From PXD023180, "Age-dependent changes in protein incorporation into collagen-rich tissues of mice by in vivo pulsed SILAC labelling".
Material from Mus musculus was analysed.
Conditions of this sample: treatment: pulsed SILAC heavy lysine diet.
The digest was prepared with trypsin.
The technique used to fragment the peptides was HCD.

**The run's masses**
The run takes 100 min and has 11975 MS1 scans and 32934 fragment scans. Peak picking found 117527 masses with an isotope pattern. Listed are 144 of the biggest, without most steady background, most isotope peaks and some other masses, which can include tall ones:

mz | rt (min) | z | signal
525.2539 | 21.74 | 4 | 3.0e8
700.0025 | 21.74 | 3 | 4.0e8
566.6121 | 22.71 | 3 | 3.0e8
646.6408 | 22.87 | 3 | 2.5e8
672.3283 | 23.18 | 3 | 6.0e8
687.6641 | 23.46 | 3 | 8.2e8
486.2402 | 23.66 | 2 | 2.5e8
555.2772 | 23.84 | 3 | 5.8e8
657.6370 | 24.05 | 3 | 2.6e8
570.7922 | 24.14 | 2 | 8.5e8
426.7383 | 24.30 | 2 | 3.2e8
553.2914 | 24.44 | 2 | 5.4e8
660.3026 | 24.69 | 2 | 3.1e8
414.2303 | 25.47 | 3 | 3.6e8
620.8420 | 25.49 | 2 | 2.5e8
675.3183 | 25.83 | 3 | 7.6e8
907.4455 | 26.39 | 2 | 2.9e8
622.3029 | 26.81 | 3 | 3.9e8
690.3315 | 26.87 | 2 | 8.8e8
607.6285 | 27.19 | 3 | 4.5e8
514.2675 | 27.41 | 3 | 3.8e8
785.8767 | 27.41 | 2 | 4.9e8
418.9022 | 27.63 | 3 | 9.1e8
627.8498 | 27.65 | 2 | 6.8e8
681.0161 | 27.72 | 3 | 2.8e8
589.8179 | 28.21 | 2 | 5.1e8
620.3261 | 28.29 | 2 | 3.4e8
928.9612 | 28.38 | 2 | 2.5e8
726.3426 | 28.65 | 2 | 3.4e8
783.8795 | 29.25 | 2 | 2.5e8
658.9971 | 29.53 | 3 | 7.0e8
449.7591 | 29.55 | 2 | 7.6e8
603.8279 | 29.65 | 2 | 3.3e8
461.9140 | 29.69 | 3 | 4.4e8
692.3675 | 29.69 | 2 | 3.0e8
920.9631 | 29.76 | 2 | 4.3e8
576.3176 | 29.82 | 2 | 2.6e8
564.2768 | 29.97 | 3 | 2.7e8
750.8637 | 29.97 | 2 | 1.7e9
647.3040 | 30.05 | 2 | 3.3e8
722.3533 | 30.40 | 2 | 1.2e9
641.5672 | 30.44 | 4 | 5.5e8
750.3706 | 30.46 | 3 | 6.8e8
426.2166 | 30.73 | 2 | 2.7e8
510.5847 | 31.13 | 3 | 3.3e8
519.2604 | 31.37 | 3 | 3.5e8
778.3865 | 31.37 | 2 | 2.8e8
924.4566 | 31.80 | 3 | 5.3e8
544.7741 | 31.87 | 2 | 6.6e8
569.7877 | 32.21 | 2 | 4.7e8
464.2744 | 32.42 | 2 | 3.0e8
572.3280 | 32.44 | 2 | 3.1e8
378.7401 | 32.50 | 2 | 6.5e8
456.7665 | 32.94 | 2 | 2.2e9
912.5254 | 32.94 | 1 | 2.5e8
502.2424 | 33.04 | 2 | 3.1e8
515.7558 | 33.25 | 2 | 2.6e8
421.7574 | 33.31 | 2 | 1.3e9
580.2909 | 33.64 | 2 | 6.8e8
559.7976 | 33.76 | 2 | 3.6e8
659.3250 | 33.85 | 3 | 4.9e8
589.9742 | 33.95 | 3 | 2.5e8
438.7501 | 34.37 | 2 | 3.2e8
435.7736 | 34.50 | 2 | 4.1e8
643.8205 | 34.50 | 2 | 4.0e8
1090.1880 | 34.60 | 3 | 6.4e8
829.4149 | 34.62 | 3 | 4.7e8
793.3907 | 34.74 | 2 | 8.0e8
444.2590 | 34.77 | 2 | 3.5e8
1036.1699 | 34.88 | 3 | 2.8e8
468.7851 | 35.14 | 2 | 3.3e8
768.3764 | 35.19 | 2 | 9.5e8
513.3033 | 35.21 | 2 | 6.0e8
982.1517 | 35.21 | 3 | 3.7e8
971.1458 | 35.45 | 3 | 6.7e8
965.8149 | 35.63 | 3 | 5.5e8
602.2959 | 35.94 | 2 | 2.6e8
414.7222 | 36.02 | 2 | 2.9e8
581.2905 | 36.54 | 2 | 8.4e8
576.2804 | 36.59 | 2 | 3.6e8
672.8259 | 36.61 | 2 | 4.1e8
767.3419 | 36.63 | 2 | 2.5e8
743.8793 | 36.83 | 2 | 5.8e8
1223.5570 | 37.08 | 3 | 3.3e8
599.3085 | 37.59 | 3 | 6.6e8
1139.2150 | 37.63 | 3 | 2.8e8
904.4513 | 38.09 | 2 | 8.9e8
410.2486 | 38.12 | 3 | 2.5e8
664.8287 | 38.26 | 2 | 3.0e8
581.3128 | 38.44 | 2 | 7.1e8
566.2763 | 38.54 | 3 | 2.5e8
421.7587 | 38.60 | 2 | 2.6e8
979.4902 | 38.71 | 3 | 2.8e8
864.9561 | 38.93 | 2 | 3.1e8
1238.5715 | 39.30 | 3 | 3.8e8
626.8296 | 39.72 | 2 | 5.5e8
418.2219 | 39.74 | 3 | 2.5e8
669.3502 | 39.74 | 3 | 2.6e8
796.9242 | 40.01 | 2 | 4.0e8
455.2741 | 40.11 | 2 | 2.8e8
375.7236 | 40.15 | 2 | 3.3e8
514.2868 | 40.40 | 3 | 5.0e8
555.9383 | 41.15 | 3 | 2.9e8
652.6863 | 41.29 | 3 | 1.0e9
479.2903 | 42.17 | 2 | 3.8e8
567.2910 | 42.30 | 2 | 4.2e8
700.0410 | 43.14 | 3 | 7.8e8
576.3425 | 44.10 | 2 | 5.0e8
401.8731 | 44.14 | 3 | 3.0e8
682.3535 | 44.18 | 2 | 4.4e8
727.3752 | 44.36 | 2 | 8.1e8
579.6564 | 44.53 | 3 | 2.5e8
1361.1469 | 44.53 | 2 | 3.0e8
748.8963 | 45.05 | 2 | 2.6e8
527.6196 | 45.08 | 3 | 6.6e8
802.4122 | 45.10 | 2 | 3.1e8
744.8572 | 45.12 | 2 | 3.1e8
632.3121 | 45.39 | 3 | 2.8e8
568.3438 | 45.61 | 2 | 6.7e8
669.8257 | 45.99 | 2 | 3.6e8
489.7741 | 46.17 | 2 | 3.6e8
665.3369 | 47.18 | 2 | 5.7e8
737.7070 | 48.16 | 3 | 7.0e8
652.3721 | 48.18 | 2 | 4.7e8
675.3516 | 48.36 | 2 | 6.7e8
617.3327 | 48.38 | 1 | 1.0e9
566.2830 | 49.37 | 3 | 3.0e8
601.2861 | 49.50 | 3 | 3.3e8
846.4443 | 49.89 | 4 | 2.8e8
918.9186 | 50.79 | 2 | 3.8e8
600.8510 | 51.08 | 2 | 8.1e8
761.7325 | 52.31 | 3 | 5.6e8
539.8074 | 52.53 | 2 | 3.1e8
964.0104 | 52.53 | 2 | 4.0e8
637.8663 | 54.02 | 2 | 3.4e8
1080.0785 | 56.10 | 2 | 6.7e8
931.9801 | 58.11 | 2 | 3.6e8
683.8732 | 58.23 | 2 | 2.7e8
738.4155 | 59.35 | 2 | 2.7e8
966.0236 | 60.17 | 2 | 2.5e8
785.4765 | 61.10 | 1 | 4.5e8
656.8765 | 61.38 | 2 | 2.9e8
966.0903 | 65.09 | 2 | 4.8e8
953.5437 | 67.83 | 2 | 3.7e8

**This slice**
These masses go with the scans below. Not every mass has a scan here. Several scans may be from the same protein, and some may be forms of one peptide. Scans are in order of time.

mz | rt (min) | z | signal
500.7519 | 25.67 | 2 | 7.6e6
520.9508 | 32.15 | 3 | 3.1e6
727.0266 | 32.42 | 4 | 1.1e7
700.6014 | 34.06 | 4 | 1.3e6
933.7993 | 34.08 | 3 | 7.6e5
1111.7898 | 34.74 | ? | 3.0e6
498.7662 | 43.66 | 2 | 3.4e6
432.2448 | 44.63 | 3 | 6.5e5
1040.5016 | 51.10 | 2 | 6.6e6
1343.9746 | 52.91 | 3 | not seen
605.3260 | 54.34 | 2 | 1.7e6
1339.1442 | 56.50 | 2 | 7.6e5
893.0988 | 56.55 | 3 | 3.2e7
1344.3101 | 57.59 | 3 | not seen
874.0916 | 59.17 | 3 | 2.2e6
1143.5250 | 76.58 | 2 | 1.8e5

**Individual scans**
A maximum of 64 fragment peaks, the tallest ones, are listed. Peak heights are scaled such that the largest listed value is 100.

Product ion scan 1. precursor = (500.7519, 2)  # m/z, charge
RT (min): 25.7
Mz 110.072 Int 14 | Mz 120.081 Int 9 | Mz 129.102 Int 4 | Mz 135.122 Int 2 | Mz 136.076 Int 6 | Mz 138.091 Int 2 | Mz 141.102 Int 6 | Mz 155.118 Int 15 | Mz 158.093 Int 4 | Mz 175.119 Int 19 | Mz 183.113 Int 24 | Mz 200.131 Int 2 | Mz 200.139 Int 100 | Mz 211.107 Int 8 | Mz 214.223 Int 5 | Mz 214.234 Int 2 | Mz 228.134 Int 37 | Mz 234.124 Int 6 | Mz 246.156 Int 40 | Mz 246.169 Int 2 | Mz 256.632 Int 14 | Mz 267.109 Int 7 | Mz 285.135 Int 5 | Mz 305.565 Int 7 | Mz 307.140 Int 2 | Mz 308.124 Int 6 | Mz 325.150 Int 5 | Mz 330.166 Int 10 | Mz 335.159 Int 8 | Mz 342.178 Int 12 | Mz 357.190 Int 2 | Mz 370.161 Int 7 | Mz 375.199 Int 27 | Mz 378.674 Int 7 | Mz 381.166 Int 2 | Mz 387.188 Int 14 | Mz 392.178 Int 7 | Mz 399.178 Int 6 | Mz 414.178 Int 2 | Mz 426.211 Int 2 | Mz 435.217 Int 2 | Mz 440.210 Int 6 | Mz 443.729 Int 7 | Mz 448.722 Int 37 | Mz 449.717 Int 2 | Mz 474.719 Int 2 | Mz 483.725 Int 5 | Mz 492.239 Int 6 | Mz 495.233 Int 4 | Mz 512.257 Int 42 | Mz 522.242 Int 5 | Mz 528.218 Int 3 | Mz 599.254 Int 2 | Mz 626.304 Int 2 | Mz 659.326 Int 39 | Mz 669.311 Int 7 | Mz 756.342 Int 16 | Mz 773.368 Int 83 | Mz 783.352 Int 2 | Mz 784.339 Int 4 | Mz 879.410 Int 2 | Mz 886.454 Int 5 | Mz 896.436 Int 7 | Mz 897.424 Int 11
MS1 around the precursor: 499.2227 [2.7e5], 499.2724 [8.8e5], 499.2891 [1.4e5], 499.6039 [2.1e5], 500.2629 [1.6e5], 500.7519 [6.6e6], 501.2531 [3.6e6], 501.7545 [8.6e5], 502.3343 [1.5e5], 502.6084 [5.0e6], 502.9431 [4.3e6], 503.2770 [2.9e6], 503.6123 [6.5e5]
Proposed peptide: NLNFHEAR, high
Source protein: Hyaluronan and proteoglycan link protein 1 (Hapln1, Q9QUP5)
Peak annotations: 110.072 (immonium H); 120.081 (immonium F); 158.093 (y1-NH3+); 175.119 (y1+); 200.139 (a2+); 211.107 (b2-NH3+); 228.134 (b2+); 246.156 (y2+); 256.632 (y4++); 267.109 (int. HE); 285.135 (int. FH); 325.150 (b3-NH3+); 330.166 (y5++); 342.178 (b3+); 357.190 (y3-H2O+); 375.199 (y3+); 378.674 (y6-NH3++); 387.188 (y6++); 399.178 (int. NFH); 414.178 (int. FHE); 435.217 (y7-NH3++); 443.729 (y7++); 492.239 (p-NH3++); 495.233 (y4-NH3+); 512.257 (y4+); 528.218 (int. NFHE); 626.304 (b5+); 659.326 (y5+); 756.342 (y6-NH3+); 773.368 (y6+); 886.454 (y7+)

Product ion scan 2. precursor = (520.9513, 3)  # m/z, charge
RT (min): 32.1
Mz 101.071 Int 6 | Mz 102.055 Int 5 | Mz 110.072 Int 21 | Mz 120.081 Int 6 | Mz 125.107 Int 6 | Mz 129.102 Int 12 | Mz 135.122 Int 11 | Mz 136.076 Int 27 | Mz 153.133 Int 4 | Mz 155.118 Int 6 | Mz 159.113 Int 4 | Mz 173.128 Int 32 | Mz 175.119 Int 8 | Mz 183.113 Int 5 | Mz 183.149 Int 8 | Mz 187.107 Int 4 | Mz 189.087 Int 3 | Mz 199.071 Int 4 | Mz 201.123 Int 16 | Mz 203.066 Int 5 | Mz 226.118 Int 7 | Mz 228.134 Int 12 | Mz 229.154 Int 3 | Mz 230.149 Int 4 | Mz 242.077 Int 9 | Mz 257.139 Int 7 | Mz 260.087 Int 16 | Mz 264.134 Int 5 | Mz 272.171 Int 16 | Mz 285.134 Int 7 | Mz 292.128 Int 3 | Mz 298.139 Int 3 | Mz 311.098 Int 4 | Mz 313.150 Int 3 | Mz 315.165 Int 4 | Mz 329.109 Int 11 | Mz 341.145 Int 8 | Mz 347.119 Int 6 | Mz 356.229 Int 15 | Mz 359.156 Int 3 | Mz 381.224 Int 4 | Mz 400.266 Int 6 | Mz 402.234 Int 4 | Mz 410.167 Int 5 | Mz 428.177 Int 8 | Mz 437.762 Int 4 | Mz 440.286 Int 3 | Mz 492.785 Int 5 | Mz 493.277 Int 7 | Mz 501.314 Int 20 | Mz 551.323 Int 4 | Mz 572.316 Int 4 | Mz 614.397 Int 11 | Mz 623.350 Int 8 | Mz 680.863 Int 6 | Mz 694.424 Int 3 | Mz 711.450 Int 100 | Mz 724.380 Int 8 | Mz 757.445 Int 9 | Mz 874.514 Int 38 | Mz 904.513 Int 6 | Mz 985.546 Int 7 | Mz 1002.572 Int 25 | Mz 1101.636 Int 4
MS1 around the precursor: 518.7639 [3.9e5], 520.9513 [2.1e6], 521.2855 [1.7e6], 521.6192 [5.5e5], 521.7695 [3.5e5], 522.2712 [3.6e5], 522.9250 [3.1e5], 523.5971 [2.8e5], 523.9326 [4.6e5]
Proposed peptide: LSDGSVQYPITKPR, high
Source protein: Hyaluronan and proteoglycan link protein 1 (Hapln1, Q9QUP5)
Peak annotations: 101.071 (immonium Q); 136.076 (immonium Y); 159.113 (int. SV-CO); 173.128 (a2+); 175.119 (y1+); 183.113 (b2-H2O+); 187.107 (int. SV); 201.123 (b2+); 203.066 (int. SD); 228.134 (int. VQ); 230.149 (int. TK); 242.077 (int. SDG-H2O); 260.087 (int. SDG); 264.134 (int. QY-CO); 272.171 (y2+); 292.128 (int. QY); 298.139 (b3-H2O+); 315.165 (int. SVQ); 347.119 (int. SDGS); 356.229 (y6++); 359.156 (int. DGSV); 400.266 (y3+); 437.762 (y7++); 440.286 (int. PITK); 492.785 (y8-H2O++); 493.277 (y8-NH3++); 501.314 (y4+); 551.323 (y9++); 614.397 (y5+); 623.350 (y11++); 680.863 (y12++); 694.424 (y6-NH3+); 711.450 (y6+); 724.380 (y13++); 874.514 (y7+); 985.546 (y8-NH3+); 1002.572 (y8+); 1101.636 (y9+)

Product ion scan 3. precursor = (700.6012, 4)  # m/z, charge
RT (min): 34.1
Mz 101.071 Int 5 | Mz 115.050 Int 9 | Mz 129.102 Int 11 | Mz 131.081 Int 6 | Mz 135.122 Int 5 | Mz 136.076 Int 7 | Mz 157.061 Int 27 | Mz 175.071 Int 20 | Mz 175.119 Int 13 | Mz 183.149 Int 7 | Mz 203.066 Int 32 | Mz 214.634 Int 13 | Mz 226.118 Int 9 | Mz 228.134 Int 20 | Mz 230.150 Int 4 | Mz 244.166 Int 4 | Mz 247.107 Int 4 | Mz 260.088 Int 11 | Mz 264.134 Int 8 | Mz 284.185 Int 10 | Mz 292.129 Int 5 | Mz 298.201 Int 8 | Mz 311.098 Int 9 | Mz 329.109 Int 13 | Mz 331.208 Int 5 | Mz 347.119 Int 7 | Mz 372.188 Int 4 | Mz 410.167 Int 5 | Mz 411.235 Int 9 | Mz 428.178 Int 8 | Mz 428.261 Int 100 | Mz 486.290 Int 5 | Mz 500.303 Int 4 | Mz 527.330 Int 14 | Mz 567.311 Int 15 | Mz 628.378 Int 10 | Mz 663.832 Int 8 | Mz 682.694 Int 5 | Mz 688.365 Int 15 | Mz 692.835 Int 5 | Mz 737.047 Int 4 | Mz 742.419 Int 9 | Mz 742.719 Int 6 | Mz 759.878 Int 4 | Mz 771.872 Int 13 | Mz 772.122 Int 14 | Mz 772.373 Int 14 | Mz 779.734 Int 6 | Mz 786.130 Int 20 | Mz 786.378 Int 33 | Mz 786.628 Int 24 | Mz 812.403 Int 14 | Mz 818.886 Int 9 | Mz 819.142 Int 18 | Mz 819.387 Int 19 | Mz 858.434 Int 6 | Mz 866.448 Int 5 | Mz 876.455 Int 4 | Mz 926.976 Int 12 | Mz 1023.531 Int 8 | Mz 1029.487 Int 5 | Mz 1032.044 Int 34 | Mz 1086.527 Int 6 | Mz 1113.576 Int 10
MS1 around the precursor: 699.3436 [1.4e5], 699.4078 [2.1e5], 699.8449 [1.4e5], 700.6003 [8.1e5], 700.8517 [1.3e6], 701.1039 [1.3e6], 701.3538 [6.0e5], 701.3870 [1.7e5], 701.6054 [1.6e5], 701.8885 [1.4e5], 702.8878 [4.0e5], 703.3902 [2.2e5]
Proposed peptide: SDGSVQYPITKPREPC(cam)GGQNTVPGVR, high
Source protein: Hyaluronan and proteoglycan link protein 1 (Hapln1, Q9QUP5)
Peak annotations: 101.071 (immonium Q); 115.050 (int. GG); 136.076 (immonium Y); 175.071 (a2+); 175.119 (y1+); 203.066 (b2+); 214.634 (y4++); 228.134 (int. VQ); 230.150 (int. TK); 260.088 (b3+); 264.134 (int. QY-CO); 292.129 (int. QY); 329.109 (b4-H2O+); 331.208 (y3+); 347.119 (b4+); 372.188 (int. GSVQ); 411.235 (y4-NH3+); 428.178 (b5-H2O+); 428.261 (y4+); 527.330 (y5+); 628.378 (y6+); 688.365 (y19+++); 742.419 (y7+); 742.719 (y20+++); 812.403 (y15++); 866.448 (y24+++); 876.455 (y16++); 926.976 (y17++); 1023.531 (y19-NH3++); 1029.487 (b19++); 1032.044 (y19++); 1113.576 (y20++)

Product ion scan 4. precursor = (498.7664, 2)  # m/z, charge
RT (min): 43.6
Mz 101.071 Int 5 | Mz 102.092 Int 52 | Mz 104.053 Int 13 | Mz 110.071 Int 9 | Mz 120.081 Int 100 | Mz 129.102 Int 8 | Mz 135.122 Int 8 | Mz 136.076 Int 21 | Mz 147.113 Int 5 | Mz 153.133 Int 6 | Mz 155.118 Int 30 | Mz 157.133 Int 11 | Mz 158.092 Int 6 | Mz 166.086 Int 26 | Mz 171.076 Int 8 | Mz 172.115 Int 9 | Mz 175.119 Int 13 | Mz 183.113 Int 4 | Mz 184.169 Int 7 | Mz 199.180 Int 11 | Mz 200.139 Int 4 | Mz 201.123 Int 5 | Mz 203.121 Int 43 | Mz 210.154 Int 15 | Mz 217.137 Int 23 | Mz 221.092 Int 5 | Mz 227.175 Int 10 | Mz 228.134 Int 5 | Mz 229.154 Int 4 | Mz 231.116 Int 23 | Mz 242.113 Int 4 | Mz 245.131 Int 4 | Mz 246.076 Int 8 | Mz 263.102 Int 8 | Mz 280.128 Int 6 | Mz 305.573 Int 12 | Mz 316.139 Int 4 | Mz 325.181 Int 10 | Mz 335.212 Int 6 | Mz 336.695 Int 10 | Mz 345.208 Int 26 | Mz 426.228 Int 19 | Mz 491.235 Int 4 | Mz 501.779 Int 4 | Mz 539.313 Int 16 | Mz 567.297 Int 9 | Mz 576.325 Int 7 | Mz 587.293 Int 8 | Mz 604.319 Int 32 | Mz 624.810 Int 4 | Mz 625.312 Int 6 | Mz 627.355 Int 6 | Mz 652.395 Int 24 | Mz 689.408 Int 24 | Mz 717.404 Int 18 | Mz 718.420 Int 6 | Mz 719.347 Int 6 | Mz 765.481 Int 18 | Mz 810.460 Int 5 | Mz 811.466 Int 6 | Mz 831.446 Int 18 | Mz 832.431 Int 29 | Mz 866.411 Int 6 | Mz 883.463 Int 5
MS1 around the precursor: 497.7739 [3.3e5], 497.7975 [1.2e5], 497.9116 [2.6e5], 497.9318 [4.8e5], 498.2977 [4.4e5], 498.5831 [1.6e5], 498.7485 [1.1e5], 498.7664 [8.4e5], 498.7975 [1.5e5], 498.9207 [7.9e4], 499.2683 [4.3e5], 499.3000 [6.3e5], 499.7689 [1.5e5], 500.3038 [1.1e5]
Proposed peptide: LGRYNLNF, low
Source protein: Hyaluronan and proteoglycan link protein 1 (Hapln1, Q9QUP5), if the peptide is right
Peak annotations: 120.081 (immonium F); 136.076 (immonium Y); 166.086 (y1+); 263.102 (y2-NH3+); 280.128 (y2+); 491.235 (int. GRYN); 576.325 (a5+); 587.293 (b5-NH3+); 604.319 (b5+); 689.408 (a6+); 717.404 (b6+); 831.446 (b7+); 866.411 (y7-NH3+)

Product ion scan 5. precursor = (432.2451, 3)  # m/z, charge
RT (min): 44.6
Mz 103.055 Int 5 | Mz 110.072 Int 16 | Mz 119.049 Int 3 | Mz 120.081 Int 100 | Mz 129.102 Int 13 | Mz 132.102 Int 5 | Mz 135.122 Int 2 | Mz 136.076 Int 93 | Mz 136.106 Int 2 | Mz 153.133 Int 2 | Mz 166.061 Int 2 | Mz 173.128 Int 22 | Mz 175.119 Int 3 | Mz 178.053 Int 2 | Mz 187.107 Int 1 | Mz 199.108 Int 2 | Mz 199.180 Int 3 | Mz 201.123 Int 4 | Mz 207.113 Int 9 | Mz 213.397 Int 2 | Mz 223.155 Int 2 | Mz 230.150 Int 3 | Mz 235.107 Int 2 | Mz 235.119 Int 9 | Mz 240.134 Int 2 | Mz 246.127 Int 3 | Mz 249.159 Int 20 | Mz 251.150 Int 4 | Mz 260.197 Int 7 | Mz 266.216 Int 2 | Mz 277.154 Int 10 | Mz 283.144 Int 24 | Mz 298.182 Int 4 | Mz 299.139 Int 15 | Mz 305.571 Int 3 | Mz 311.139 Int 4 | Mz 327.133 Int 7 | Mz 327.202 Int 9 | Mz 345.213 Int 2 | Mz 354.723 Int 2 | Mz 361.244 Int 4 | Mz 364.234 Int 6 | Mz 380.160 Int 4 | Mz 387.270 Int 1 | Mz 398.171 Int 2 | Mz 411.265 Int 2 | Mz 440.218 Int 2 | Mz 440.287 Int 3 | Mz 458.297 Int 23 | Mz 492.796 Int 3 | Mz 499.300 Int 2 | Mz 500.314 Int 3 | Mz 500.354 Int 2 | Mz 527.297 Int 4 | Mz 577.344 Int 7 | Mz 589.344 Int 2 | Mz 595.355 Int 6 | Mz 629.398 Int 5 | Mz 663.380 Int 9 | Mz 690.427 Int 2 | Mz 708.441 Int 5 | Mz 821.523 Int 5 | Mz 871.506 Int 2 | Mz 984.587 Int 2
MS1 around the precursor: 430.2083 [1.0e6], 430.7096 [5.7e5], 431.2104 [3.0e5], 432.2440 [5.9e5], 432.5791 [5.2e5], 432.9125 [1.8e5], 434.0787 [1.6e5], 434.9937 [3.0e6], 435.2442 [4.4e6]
Proposed peptide: FYYLIHPTKL, high
Source protein: Hyaluronan and proteoglycan link protein 1 (Hapln1, Q9QUP5)
Peak annotations: 110.072 (immonium H); 120.081 (immonium F); 132.102 (y1+); 136.076 (immonium Y); 199.108 (int. PT); 223.155 (int. IH-CO); 230.150 (int. TK); 235.119 (int. HP); 249.159 (int. YL-CO); 251.150 (int. IH); 260.197 (y2+); 277.154 (int. YL); 283.144 (a2+); 298.182 (y5++); 299.139 (int. YY-CO); 311.139 (b2+); 327.133 (int. YY); 327.202 (int. PTK); 354.723 (y6++); 361.244 (y3+); 364.234 (int. LIH); 411.265 (y7++); 440.218 (int. YYL); 440.287 (y4-H2O+); 458.297 (y4+); 492.796 (y8++); 527.297 (int. YLIH); 577.344 (y5-H2O+); 595.355 (y5+); 690.427 (y6-H2O+); 708.441 (y6+); 821.523 (y7+); 984.587 (y8+)

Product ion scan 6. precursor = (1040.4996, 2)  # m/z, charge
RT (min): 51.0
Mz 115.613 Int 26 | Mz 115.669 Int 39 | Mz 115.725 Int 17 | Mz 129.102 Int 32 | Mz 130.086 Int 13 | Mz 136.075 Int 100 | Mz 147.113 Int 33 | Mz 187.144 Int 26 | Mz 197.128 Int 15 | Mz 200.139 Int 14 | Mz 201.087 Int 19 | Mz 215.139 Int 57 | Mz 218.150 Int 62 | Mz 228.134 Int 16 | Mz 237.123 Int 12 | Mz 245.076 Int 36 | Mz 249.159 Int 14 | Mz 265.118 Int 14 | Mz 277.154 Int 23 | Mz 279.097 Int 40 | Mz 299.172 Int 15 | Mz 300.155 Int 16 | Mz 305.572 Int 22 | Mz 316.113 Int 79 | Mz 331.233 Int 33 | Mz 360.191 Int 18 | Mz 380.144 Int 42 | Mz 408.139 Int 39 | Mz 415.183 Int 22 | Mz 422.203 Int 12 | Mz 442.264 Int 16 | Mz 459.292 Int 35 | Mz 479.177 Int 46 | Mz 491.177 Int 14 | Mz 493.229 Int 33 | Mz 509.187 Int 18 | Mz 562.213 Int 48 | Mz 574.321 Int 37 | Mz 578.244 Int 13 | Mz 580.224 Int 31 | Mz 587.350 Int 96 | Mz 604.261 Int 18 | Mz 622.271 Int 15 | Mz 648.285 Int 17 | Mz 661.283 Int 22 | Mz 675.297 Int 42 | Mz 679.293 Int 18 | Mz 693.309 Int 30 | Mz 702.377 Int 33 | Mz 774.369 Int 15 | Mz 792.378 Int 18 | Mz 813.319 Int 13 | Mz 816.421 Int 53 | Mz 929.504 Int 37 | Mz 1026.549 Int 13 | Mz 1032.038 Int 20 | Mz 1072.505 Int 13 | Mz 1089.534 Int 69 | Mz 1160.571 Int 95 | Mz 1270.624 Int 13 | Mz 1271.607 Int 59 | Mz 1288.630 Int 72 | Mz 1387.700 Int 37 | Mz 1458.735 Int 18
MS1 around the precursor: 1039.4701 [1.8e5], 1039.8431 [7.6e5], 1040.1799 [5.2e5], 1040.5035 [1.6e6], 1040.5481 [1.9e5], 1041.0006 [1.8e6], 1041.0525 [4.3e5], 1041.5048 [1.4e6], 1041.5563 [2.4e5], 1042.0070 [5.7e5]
Proposed peptide: LTYDEAVQAC(cam)LNDGAQIAK, fairly high
Source protein: Hyaluronan and proteoglycan link protein 1 (Hapln1, Q9QUP5)
Peak annotations: 129.102 (y1-H2O+); 130.086 (y1-NH3+); 136.075 (immonium Y); 147.113 (y1+); 187.144 (a2+); 197.128 (b2-H2O+); 200.139 (y2-H2O+); 201.087 (int. EA); 215.139 (b2+); 218.150 (y2+); 228.134 (int. VQ); 237.123 (int. TY-CO); 245.076 (int. DE); 265.118 (int. TY); 279.097 (int. YD); 299.172 (int. AVQ); 300.155 (int. EAV); 316.113 (int. DEA); 331.233 (y3+); 360.191 (b3-H2O+); 380.144 (int. TYD); 408.139 (int. YDE); 415.183 (int. DEAV); 442.264 (y4-NH3+); 459.292 (y4+); 479.177 (int. YDEA); 493.229 (b4+); 509.187 (int. TYDE); 587.350 (y6+); 604.261 (b5-H2O+); 622.271 (b5+); 675.297 (b6-H2O+); 693.309 (b6+); 702.377 (y7+); 774.369 (b7-H2O+); 792.378 (b7+); 816.421 (y8+); 929.504 (y9+); 1072.505 (y10-NH3+); 1089.534 (y10+); 1160.571 (y11+); 1270.624 (y12-H2O+); 1271.607 (y12-NH3+); 1288.630 (y12+); 1387.700 (y13+); 1458.735 (y14+)

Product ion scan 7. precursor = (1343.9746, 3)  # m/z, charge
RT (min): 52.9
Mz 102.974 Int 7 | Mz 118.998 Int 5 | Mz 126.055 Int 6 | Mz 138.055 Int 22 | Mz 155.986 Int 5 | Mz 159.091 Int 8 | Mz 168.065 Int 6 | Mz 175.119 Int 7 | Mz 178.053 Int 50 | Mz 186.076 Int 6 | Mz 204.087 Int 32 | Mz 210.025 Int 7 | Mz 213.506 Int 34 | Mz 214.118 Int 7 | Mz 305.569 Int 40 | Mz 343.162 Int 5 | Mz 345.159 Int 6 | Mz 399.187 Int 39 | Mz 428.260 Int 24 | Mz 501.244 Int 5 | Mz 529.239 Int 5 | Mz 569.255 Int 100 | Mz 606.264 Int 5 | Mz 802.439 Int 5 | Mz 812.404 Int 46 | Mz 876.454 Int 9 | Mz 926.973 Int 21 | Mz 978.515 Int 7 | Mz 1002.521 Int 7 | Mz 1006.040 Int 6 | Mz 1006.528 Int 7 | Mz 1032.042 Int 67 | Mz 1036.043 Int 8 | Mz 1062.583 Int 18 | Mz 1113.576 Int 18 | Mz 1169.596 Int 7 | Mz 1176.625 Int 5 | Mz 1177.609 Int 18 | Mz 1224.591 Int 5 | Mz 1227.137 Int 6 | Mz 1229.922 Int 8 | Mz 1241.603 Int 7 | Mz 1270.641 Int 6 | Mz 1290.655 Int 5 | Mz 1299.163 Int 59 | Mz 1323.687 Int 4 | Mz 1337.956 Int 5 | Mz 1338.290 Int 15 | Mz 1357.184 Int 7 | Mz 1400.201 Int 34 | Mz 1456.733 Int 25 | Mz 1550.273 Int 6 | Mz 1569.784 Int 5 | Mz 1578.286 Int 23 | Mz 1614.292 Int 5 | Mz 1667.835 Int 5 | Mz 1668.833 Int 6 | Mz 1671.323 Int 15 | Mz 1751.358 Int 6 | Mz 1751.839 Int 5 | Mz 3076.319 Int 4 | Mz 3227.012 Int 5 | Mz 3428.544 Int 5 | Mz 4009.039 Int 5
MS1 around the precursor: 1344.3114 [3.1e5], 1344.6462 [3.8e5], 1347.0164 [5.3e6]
Against scan 3, this peptide measures about 1230.53 Da heavier. The peaks in common include that scan's y1+, y4+, y15++, y16++, y17++, y19++ and y20++.
Proposed peptide: GGLDWC(cam)N(deam)AGWLSDGSVQYPITKPREPC(cam)GGQNTVPGVR, fairly high
Source protein: Hyaluronan and proteoglycan link protein 1 (Hapln1, Q9QUP5)
Peak annotations: 159.091 (immonium W); 175.119 (y1+); 343.162 (b4+); 428.260 (y4+); 501.244 (a5+); 529.239 (b5+); 812.404 (y15++); 876.454 (y16++); 926.973 (y17++); 1032.042 (y19++); 1113.576 (y20++); 1177.609 (y21++); 1227.137 (y22++); 1241.603 (y12+); 1270.641 (y23++); 1290.655 (y24-NH3++); 1299.163 (y24++); 1337.956 (p-H2O+++); 1338.290 (p-NH3+++); 1400.201 (y26++); 1456.733 (y27++); 1569.784 (y29-NH3++); 1578.286 (y29++); 1671.323 (y31++)

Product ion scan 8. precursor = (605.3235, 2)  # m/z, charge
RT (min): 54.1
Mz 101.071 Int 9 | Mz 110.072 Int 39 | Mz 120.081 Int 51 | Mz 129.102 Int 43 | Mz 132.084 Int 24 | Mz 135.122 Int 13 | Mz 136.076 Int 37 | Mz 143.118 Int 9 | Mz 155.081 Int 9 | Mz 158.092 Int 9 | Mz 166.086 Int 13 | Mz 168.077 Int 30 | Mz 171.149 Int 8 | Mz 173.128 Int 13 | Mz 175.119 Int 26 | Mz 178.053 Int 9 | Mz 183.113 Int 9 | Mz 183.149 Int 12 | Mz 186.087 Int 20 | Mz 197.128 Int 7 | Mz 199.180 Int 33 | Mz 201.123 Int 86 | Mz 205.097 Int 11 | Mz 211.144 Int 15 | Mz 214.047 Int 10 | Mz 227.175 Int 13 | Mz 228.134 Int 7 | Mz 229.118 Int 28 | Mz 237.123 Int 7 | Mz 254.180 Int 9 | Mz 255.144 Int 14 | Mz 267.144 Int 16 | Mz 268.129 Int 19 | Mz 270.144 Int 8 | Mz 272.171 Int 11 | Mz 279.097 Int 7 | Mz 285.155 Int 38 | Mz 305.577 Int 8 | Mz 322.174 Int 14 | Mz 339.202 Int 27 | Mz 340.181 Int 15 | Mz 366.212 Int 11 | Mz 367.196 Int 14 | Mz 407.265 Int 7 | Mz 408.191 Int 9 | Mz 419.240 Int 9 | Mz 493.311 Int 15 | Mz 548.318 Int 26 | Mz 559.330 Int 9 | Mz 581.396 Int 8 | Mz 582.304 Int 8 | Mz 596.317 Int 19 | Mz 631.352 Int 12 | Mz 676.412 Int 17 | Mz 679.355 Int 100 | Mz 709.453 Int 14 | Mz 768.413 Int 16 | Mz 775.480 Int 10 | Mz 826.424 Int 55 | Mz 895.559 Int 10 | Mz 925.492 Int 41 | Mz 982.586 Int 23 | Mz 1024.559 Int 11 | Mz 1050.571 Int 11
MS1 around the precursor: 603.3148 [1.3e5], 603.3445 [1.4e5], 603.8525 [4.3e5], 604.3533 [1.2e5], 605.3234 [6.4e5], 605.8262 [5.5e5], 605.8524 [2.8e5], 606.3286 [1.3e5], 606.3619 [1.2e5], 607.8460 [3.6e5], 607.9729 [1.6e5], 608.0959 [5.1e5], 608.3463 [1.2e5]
Proposed peptide: QGVVFPYFPR, high
Source protein: Hyaluronan and proteoglycan link protein 1 (Hapln1, Q9QUP5)
Peak annotations: 101.071 (a1+); 120.081 (immonium F); 136.076 (immonium Y); 158.092 (a2+); 168.077 (b2-H2O+); 175.119 (y1+); 186.087 (b2+); 255.144 (y2-NH3+); 267.144 (b3-H2O+); 268.129 (b3-NH3+); 272.171 (y2+); 285.155 (b3+); 340.181 (y5++); 366.212 (b4-H2O+); 367.196 (b4-NH3+); 408.191 (int. FPY); 419.240 (y3+); 582.304 (y4+); 596.317 (p-H2O++); 679.355 (y5+); 826.424 (y6+); 925.492 (y7+); 1024.559 (y8+)

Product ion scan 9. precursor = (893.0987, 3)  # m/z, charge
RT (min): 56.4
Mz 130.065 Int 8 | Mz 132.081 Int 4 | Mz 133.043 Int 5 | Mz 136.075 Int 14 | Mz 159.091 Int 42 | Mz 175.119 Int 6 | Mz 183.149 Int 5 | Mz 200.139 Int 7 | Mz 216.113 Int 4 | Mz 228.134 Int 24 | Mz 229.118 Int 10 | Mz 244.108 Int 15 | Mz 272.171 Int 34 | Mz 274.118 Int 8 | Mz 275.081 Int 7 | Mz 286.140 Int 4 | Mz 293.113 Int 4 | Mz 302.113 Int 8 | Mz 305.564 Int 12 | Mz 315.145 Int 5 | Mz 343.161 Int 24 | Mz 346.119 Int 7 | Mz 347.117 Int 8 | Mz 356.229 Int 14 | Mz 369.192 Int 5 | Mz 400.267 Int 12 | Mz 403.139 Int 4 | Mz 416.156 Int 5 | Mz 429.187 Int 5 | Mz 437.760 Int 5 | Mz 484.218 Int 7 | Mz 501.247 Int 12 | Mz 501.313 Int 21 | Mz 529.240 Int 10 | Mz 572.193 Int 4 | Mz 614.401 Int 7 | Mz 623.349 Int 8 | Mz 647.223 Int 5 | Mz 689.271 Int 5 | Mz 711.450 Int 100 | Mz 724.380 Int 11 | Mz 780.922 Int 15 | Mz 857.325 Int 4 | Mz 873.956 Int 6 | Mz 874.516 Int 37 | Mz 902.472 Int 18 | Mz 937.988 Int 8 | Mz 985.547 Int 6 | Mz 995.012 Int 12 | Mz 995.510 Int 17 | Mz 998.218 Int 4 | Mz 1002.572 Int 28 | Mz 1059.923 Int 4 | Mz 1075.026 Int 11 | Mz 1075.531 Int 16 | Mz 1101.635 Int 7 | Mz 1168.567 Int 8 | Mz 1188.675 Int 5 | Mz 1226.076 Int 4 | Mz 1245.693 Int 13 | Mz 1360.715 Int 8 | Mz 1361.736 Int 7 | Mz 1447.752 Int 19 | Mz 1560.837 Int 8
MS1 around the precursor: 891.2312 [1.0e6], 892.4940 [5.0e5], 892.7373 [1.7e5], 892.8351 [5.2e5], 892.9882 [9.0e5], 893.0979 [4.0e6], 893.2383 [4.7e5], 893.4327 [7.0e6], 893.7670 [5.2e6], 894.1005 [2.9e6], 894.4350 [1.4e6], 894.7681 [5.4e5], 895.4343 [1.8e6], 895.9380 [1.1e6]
Compared with scan 2, the neutral mass is about 1116.44 Da heavier. The peaks in common include that scan's y6+, y6++, y7+, y7++, y8+, y9+, y11++ and y13++.
Proposed peptide: GGLDWC(cam)NAGWLSDGSVQYPITKPR, high
Source protein: Hyaluronan and proteoglycan link protein 1 (Hapln1, Q9QUP5)
Peak annotations: 133.043 (immonium C(cam)); 136.075 (immonium Y); 159.091 (immonium W); 175.119 (y1+); 200.139 (a3+); 216.113 (int. GW-CO); 228.134 (b3+); 229.118 (int. LD); 244.108 (int. GW); 272.171 (y2+); 274.118 (int. DW-CO); 275.081 (int. C(cam)N); 286.140 (int. GLD); 302.113 (int. DW); 315.145 (int. AGW); 343.161 (b4+); 346.119 (int. C(cam)NA); 347.117 (int. WC(cam)); 356.229 (y6++); 400.267 (y3+); 403.139 (int. C(cam)NAG); 429.187 (int. NAGW); 437.760 (y7++); 501.247 (a5+); 501.313 (y4+); 529.240 (b5+); 614.401 (y5+); 623.349 (y11++); 689.271 (b6+); 711.450 (y6+); 724.380 (y13++); 780.922 (y14++); 857.325 (b8-NH3+); 873.956 (y15++); 874.516 (y7+); 902.472 (y16++); 937.988 (y17++); 985.547 (y8-NH3+); 995.012 (y18++); 995.510 (y18++ 13C); 1002.572 (y8+); 1075.026 (y19++); 1075.531 (y19++ 13C); 1101.635 (y9+); 1188.675 (y10+); 1245.693 (y11+); 1360.715 (y12+); 1447.752 (y13+); 1560.837 (y14+)

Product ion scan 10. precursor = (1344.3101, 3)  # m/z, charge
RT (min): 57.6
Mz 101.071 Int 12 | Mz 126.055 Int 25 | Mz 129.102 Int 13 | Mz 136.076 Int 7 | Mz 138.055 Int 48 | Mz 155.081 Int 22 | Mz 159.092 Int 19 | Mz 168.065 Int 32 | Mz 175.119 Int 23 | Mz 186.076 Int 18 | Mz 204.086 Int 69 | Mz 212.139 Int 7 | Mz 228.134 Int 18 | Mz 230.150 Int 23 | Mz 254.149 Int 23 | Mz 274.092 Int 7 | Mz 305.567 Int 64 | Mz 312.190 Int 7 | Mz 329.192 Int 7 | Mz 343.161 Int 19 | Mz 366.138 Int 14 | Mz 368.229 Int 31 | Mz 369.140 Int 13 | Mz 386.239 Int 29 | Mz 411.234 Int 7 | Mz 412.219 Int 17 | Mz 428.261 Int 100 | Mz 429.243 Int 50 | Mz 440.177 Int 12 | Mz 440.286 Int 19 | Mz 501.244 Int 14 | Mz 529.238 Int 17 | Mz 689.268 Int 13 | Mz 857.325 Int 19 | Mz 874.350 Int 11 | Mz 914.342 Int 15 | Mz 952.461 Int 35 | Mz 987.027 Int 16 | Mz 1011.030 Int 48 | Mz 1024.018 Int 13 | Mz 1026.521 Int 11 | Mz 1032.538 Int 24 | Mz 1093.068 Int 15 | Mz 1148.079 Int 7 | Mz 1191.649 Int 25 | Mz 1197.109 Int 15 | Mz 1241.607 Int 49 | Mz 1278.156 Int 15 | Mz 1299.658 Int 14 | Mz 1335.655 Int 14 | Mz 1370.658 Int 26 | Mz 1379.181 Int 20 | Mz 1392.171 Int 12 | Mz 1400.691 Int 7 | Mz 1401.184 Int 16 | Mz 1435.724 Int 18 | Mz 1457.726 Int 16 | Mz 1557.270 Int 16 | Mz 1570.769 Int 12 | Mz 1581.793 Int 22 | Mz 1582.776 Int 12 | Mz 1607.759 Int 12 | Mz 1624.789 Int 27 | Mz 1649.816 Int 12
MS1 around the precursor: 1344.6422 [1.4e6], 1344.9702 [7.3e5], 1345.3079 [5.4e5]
Proposed peptide: GGLDWC(cam)NAGWLSDGSVQYPITKPREPC(cam)GGQN(deam)TVPGVR picked at isotope +1, low or GGLDWC(cam)NAGWLSDGSVQYPITKPREPC(cam)GGQ(deam)NTVPGVR picked at isotope +1, very low or GGLDWC(cam)NAGWLSDGSVQ(deam)YPITKPREPC(cam)GGQNTVPGVR picked at isotope +1, very low
Source protein: Hyaluronan and proteoglycan link protein 1 (Hapln1, Q9QUP5)
Peak annotations (first sequence): 101.071 (immonium Q); 136.076 (immonium Y); 159.092 (immonium W); 175.119 (y1+); 228.134 (b3+); 254.149 (int. VPG); 312.190 (int. PIT); 343.161 (b4+); 411.234 (y4-NH3+); 428.261 (y4+); 440.286 (int. PITK); 501.244 (a5+); 529.238 (b5+); 689.268 (b6+); 857.325 (b8-NH3+); 874.350 (b8+); 914.342 (b9-NH3+); 1024.018 (y19-NH3++); 1032.538 (y19++); 1299.658 (y24++); 1392.171 (y26-NH3++); 1400.691 (y26++); 1401.184 (y26++ 13C); 1607.759 (y15-NH3+); 1624.789 (y15+)

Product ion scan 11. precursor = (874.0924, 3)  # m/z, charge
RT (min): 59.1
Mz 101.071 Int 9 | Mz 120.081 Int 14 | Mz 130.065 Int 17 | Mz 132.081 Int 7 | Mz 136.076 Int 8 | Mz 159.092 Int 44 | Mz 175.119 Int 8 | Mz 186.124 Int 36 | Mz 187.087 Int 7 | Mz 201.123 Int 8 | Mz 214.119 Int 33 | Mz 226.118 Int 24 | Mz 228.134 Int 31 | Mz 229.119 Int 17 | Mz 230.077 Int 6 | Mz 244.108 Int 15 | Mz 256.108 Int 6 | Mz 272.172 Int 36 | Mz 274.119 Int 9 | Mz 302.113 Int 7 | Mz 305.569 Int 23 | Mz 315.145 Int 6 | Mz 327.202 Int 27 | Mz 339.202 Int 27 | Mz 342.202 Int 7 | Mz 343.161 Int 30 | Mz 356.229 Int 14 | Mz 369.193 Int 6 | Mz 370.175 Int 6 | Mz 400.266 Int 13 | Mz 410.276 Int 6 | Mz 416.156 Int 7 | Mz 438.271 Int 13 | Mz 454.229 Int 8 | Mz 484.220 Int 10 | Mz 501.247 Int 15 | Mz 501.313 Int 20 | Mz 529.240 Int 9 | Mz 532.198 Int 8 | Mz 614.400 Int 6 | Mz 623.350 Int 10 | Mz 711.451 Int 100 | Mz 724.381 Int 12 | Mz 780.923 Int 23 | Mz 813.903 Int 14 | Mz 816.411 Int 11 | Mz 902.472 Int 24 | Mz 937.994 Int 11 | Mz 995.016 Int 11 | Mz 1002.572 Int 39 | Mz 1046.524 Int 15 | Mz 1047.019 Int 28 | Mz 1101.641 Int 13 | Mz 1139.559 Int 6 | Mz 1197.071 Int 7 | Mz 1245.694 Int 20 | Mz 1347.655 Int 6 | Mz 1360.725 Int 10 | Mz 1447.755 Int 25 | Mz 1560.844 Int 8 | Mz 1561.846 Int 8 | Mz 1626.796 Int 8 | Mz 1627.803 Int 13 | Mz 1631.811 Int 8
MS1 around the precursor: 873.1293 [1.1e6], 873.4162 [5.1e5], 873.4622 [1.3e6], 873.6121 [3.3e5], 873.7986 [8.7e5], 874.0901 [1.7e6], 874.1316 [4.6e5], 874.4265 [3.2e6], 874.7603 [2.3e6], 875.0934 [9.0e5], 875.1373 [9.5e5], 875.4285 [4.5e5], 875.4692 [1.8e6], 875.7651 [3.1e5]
Relative to scan 9, the neutral mass is about 57.02 Da lighter. Recurring here: scan 9's y12+, y13+, y13++, y14+, y14++, y16++, y17++ and y18++. Moved by the same mass, divided by the ion's charge: scan 9's y19++ to 1046.524.
Proposed peptide: GGLDWCNAGWLSDGSVQYPITKPR, high
Source protein: Hyaluronan and proteoglycan link protein 1 (Hapln1, Q9QUP5)
Peak annotations: 101.071 (immonium Q); 136.076 (immonium Y); 159.092 (immonium W); 175.119 (y1+); 201.123 (int. LS); 228.134 (b3+); 229.119 (int. LD); 244.108 (int. GW); 272.172 (y2+); 274.119 (int. DW-CO); 302.113 (int. DW); 315.145 (int. AGW); 327.202 (int. TKP); 343.161 (b4+); 356.229 (y6++); 400.266 (y3+); 501.247 (a5+); 501.313 (y4+); 529.240 (b5+); 614.400 (y5+); 623.350 (y11++); 711.451 (y6+); 724.381 (y13++); 780.923 (y14++); 902.472 (y16++); 937.994 (y17++); 995.016 (y18++); 1002.572 (y8+); 1046.524 (y19++); 1047.019 (y19++ 13C); 1101.641 (y9+); 1139.559 (y20++); 1197.071 (y21++); 1245.694 (y11+); 1360.725 (y12+); 1447.755 (y13+); 1560.844 (y14+); 1561.846 (y14+ 13C)

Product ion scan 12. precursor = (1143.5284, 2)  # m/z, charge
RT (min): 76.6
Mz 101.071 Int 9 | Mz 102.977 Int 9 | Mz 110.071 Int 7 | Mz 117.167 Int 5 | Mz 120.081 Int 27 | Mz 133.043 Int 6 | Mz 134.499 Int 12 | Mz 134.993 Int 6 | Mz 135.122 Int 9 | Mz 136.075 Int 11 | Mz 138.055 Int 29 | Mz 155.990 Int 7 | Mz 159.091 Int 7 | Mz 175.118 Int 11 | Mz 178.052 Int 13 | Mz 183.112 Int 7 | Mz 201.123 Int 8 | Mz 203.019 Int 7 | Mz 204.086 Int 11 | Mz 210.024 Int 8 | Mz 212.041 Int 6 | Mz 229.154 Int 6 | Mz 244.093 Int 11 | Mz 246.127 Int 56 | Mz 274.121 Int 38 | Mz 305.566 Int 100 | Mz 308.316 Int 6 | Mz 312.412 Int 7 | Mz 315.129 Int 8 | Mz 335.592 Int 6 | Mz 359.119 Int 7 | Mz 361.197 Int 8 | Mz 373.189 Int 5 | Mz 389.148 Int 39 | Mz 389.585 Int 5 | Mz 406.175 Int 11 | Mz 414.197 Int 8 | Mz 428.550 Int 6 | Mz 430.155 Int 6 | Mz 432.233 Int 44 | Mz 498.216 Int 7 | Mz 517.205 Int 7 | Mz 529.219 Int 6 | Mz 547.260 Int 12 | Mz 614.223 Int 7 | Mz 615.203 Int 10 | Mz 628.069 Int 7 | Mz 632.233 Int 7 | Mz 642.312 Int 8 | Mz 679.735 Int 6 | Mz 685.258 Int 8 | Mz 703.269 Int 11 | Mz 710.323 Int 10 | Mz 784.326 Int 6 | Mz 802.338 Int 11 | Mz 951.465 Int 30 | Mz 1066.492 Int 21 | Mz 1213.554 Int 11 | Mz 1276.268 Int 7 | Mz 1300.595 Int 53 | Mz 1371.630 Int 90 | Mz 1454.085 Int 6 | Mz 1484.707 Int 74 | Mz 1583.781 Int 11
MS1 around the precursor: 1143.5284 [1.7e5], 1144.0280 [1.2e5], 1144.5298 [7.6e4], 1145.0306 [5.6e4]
Proposed peptide: C(cam)LDQDAVIASFDQLYDAWR, high
Source protein: Hyaluronan and proteoglycan link protein 1 (Hapln1, Q9QUP5)
Peak annotations: 101.071 (immonium Q); 120.081 (immonium F); 133.043 (a1+); 136.075 (immonium Y); 159.091 (immonium W); 175.118 (y1+); 244.093 (int. DQ); 246.127 (a2+); 274.121 (b2+); 315.129 (int. QDA); 359.119 (int. DQD); 361.197 (y2+); 389.148 (b3+); 414.197 (int. QDAV); 430.155 (int. DQDA); 432.233 (y3+); 517.205 (b4+); 547.260 (y4+); 614.223 (b5-H2O+); 615.203 (b5-NH3+); 632.233 (b5+); 685.258 (b6-H2O+); 703.269 (b6+); 710.323 (y5+); 784.326 (b7-H2O+); 802.338 (b7+); 951.465 (y7+); 1066.492 (y8+); 1213.554 (y9+); 1300.595 (y10+); 1371.630 (y11+); 1484.707 (y12+); 1583.781 (y13+)

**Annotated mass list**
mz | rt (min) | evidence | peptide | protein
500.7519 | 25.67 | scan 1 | NLNFHEAR | Hapln1
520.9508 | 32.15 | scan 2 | LSDGSVQYPITKPR | Hapln1
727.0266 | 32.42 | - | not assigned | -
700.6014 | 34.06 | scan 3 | SDGSVQYPITKPREPC(cam)GGQNTVPGVR | Hapln1
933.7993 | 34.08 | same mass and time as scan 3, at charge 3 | SDGSVQYPITKPREPC(cam)GGQNTVPGVR | Hapln1
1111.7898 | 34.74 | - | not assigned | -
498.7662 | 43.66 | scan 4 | LGRYNLNF (only a guess) | Hapln1, if the peptide is right
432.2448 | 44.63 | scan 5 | FYYLIHPTKL | Hapln1
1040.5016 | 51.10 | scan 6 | LTYDEAVQAC(cam)LNDGAQIAK | Hapln1
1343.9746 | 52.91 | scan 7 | GGLDWC(cam)N(deam)AGWLSDGSVQYPITKPREPC(cam)GGQNTVPGVR | Hapln1
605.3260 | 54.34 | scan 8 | QGVVFPYFPR | Hapln1
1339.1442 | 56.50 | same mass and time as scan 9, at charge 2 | GGLDWC(cam)NAGWLSDGSVQYPITKPR | Hapln1
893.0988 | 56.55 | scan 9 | GGLDWC(cam)NAGWLSDGSVQYPITKPR | Hapln1
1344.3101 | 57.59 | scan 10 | GGLDWC(cam)NAGWLSDGSVQYPITKPREPC(cam)GGQN(deam)TVPGVR picked at isotope +1 (uncertain) | Hapln1
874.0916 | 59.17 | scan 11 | GGLDWCNAGWLSDGSVQYPITKPR | Hapln1
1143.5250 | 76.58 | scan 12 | C(cam)LDQDAVIASFDQLYDAWR | Hapln1

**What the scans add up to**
- Scans 1, 2, 3, 5, 6, 7, 8, 9, 10, 11 and 12: 9 peptides of Hyaluronan and proteoglycan link protein 1 (Hapln1, Q9QUP5). These scans cover residues 159-168, 173-180, 183-238 and 263-290 of its 356 residues. Scan 4 may belong here too.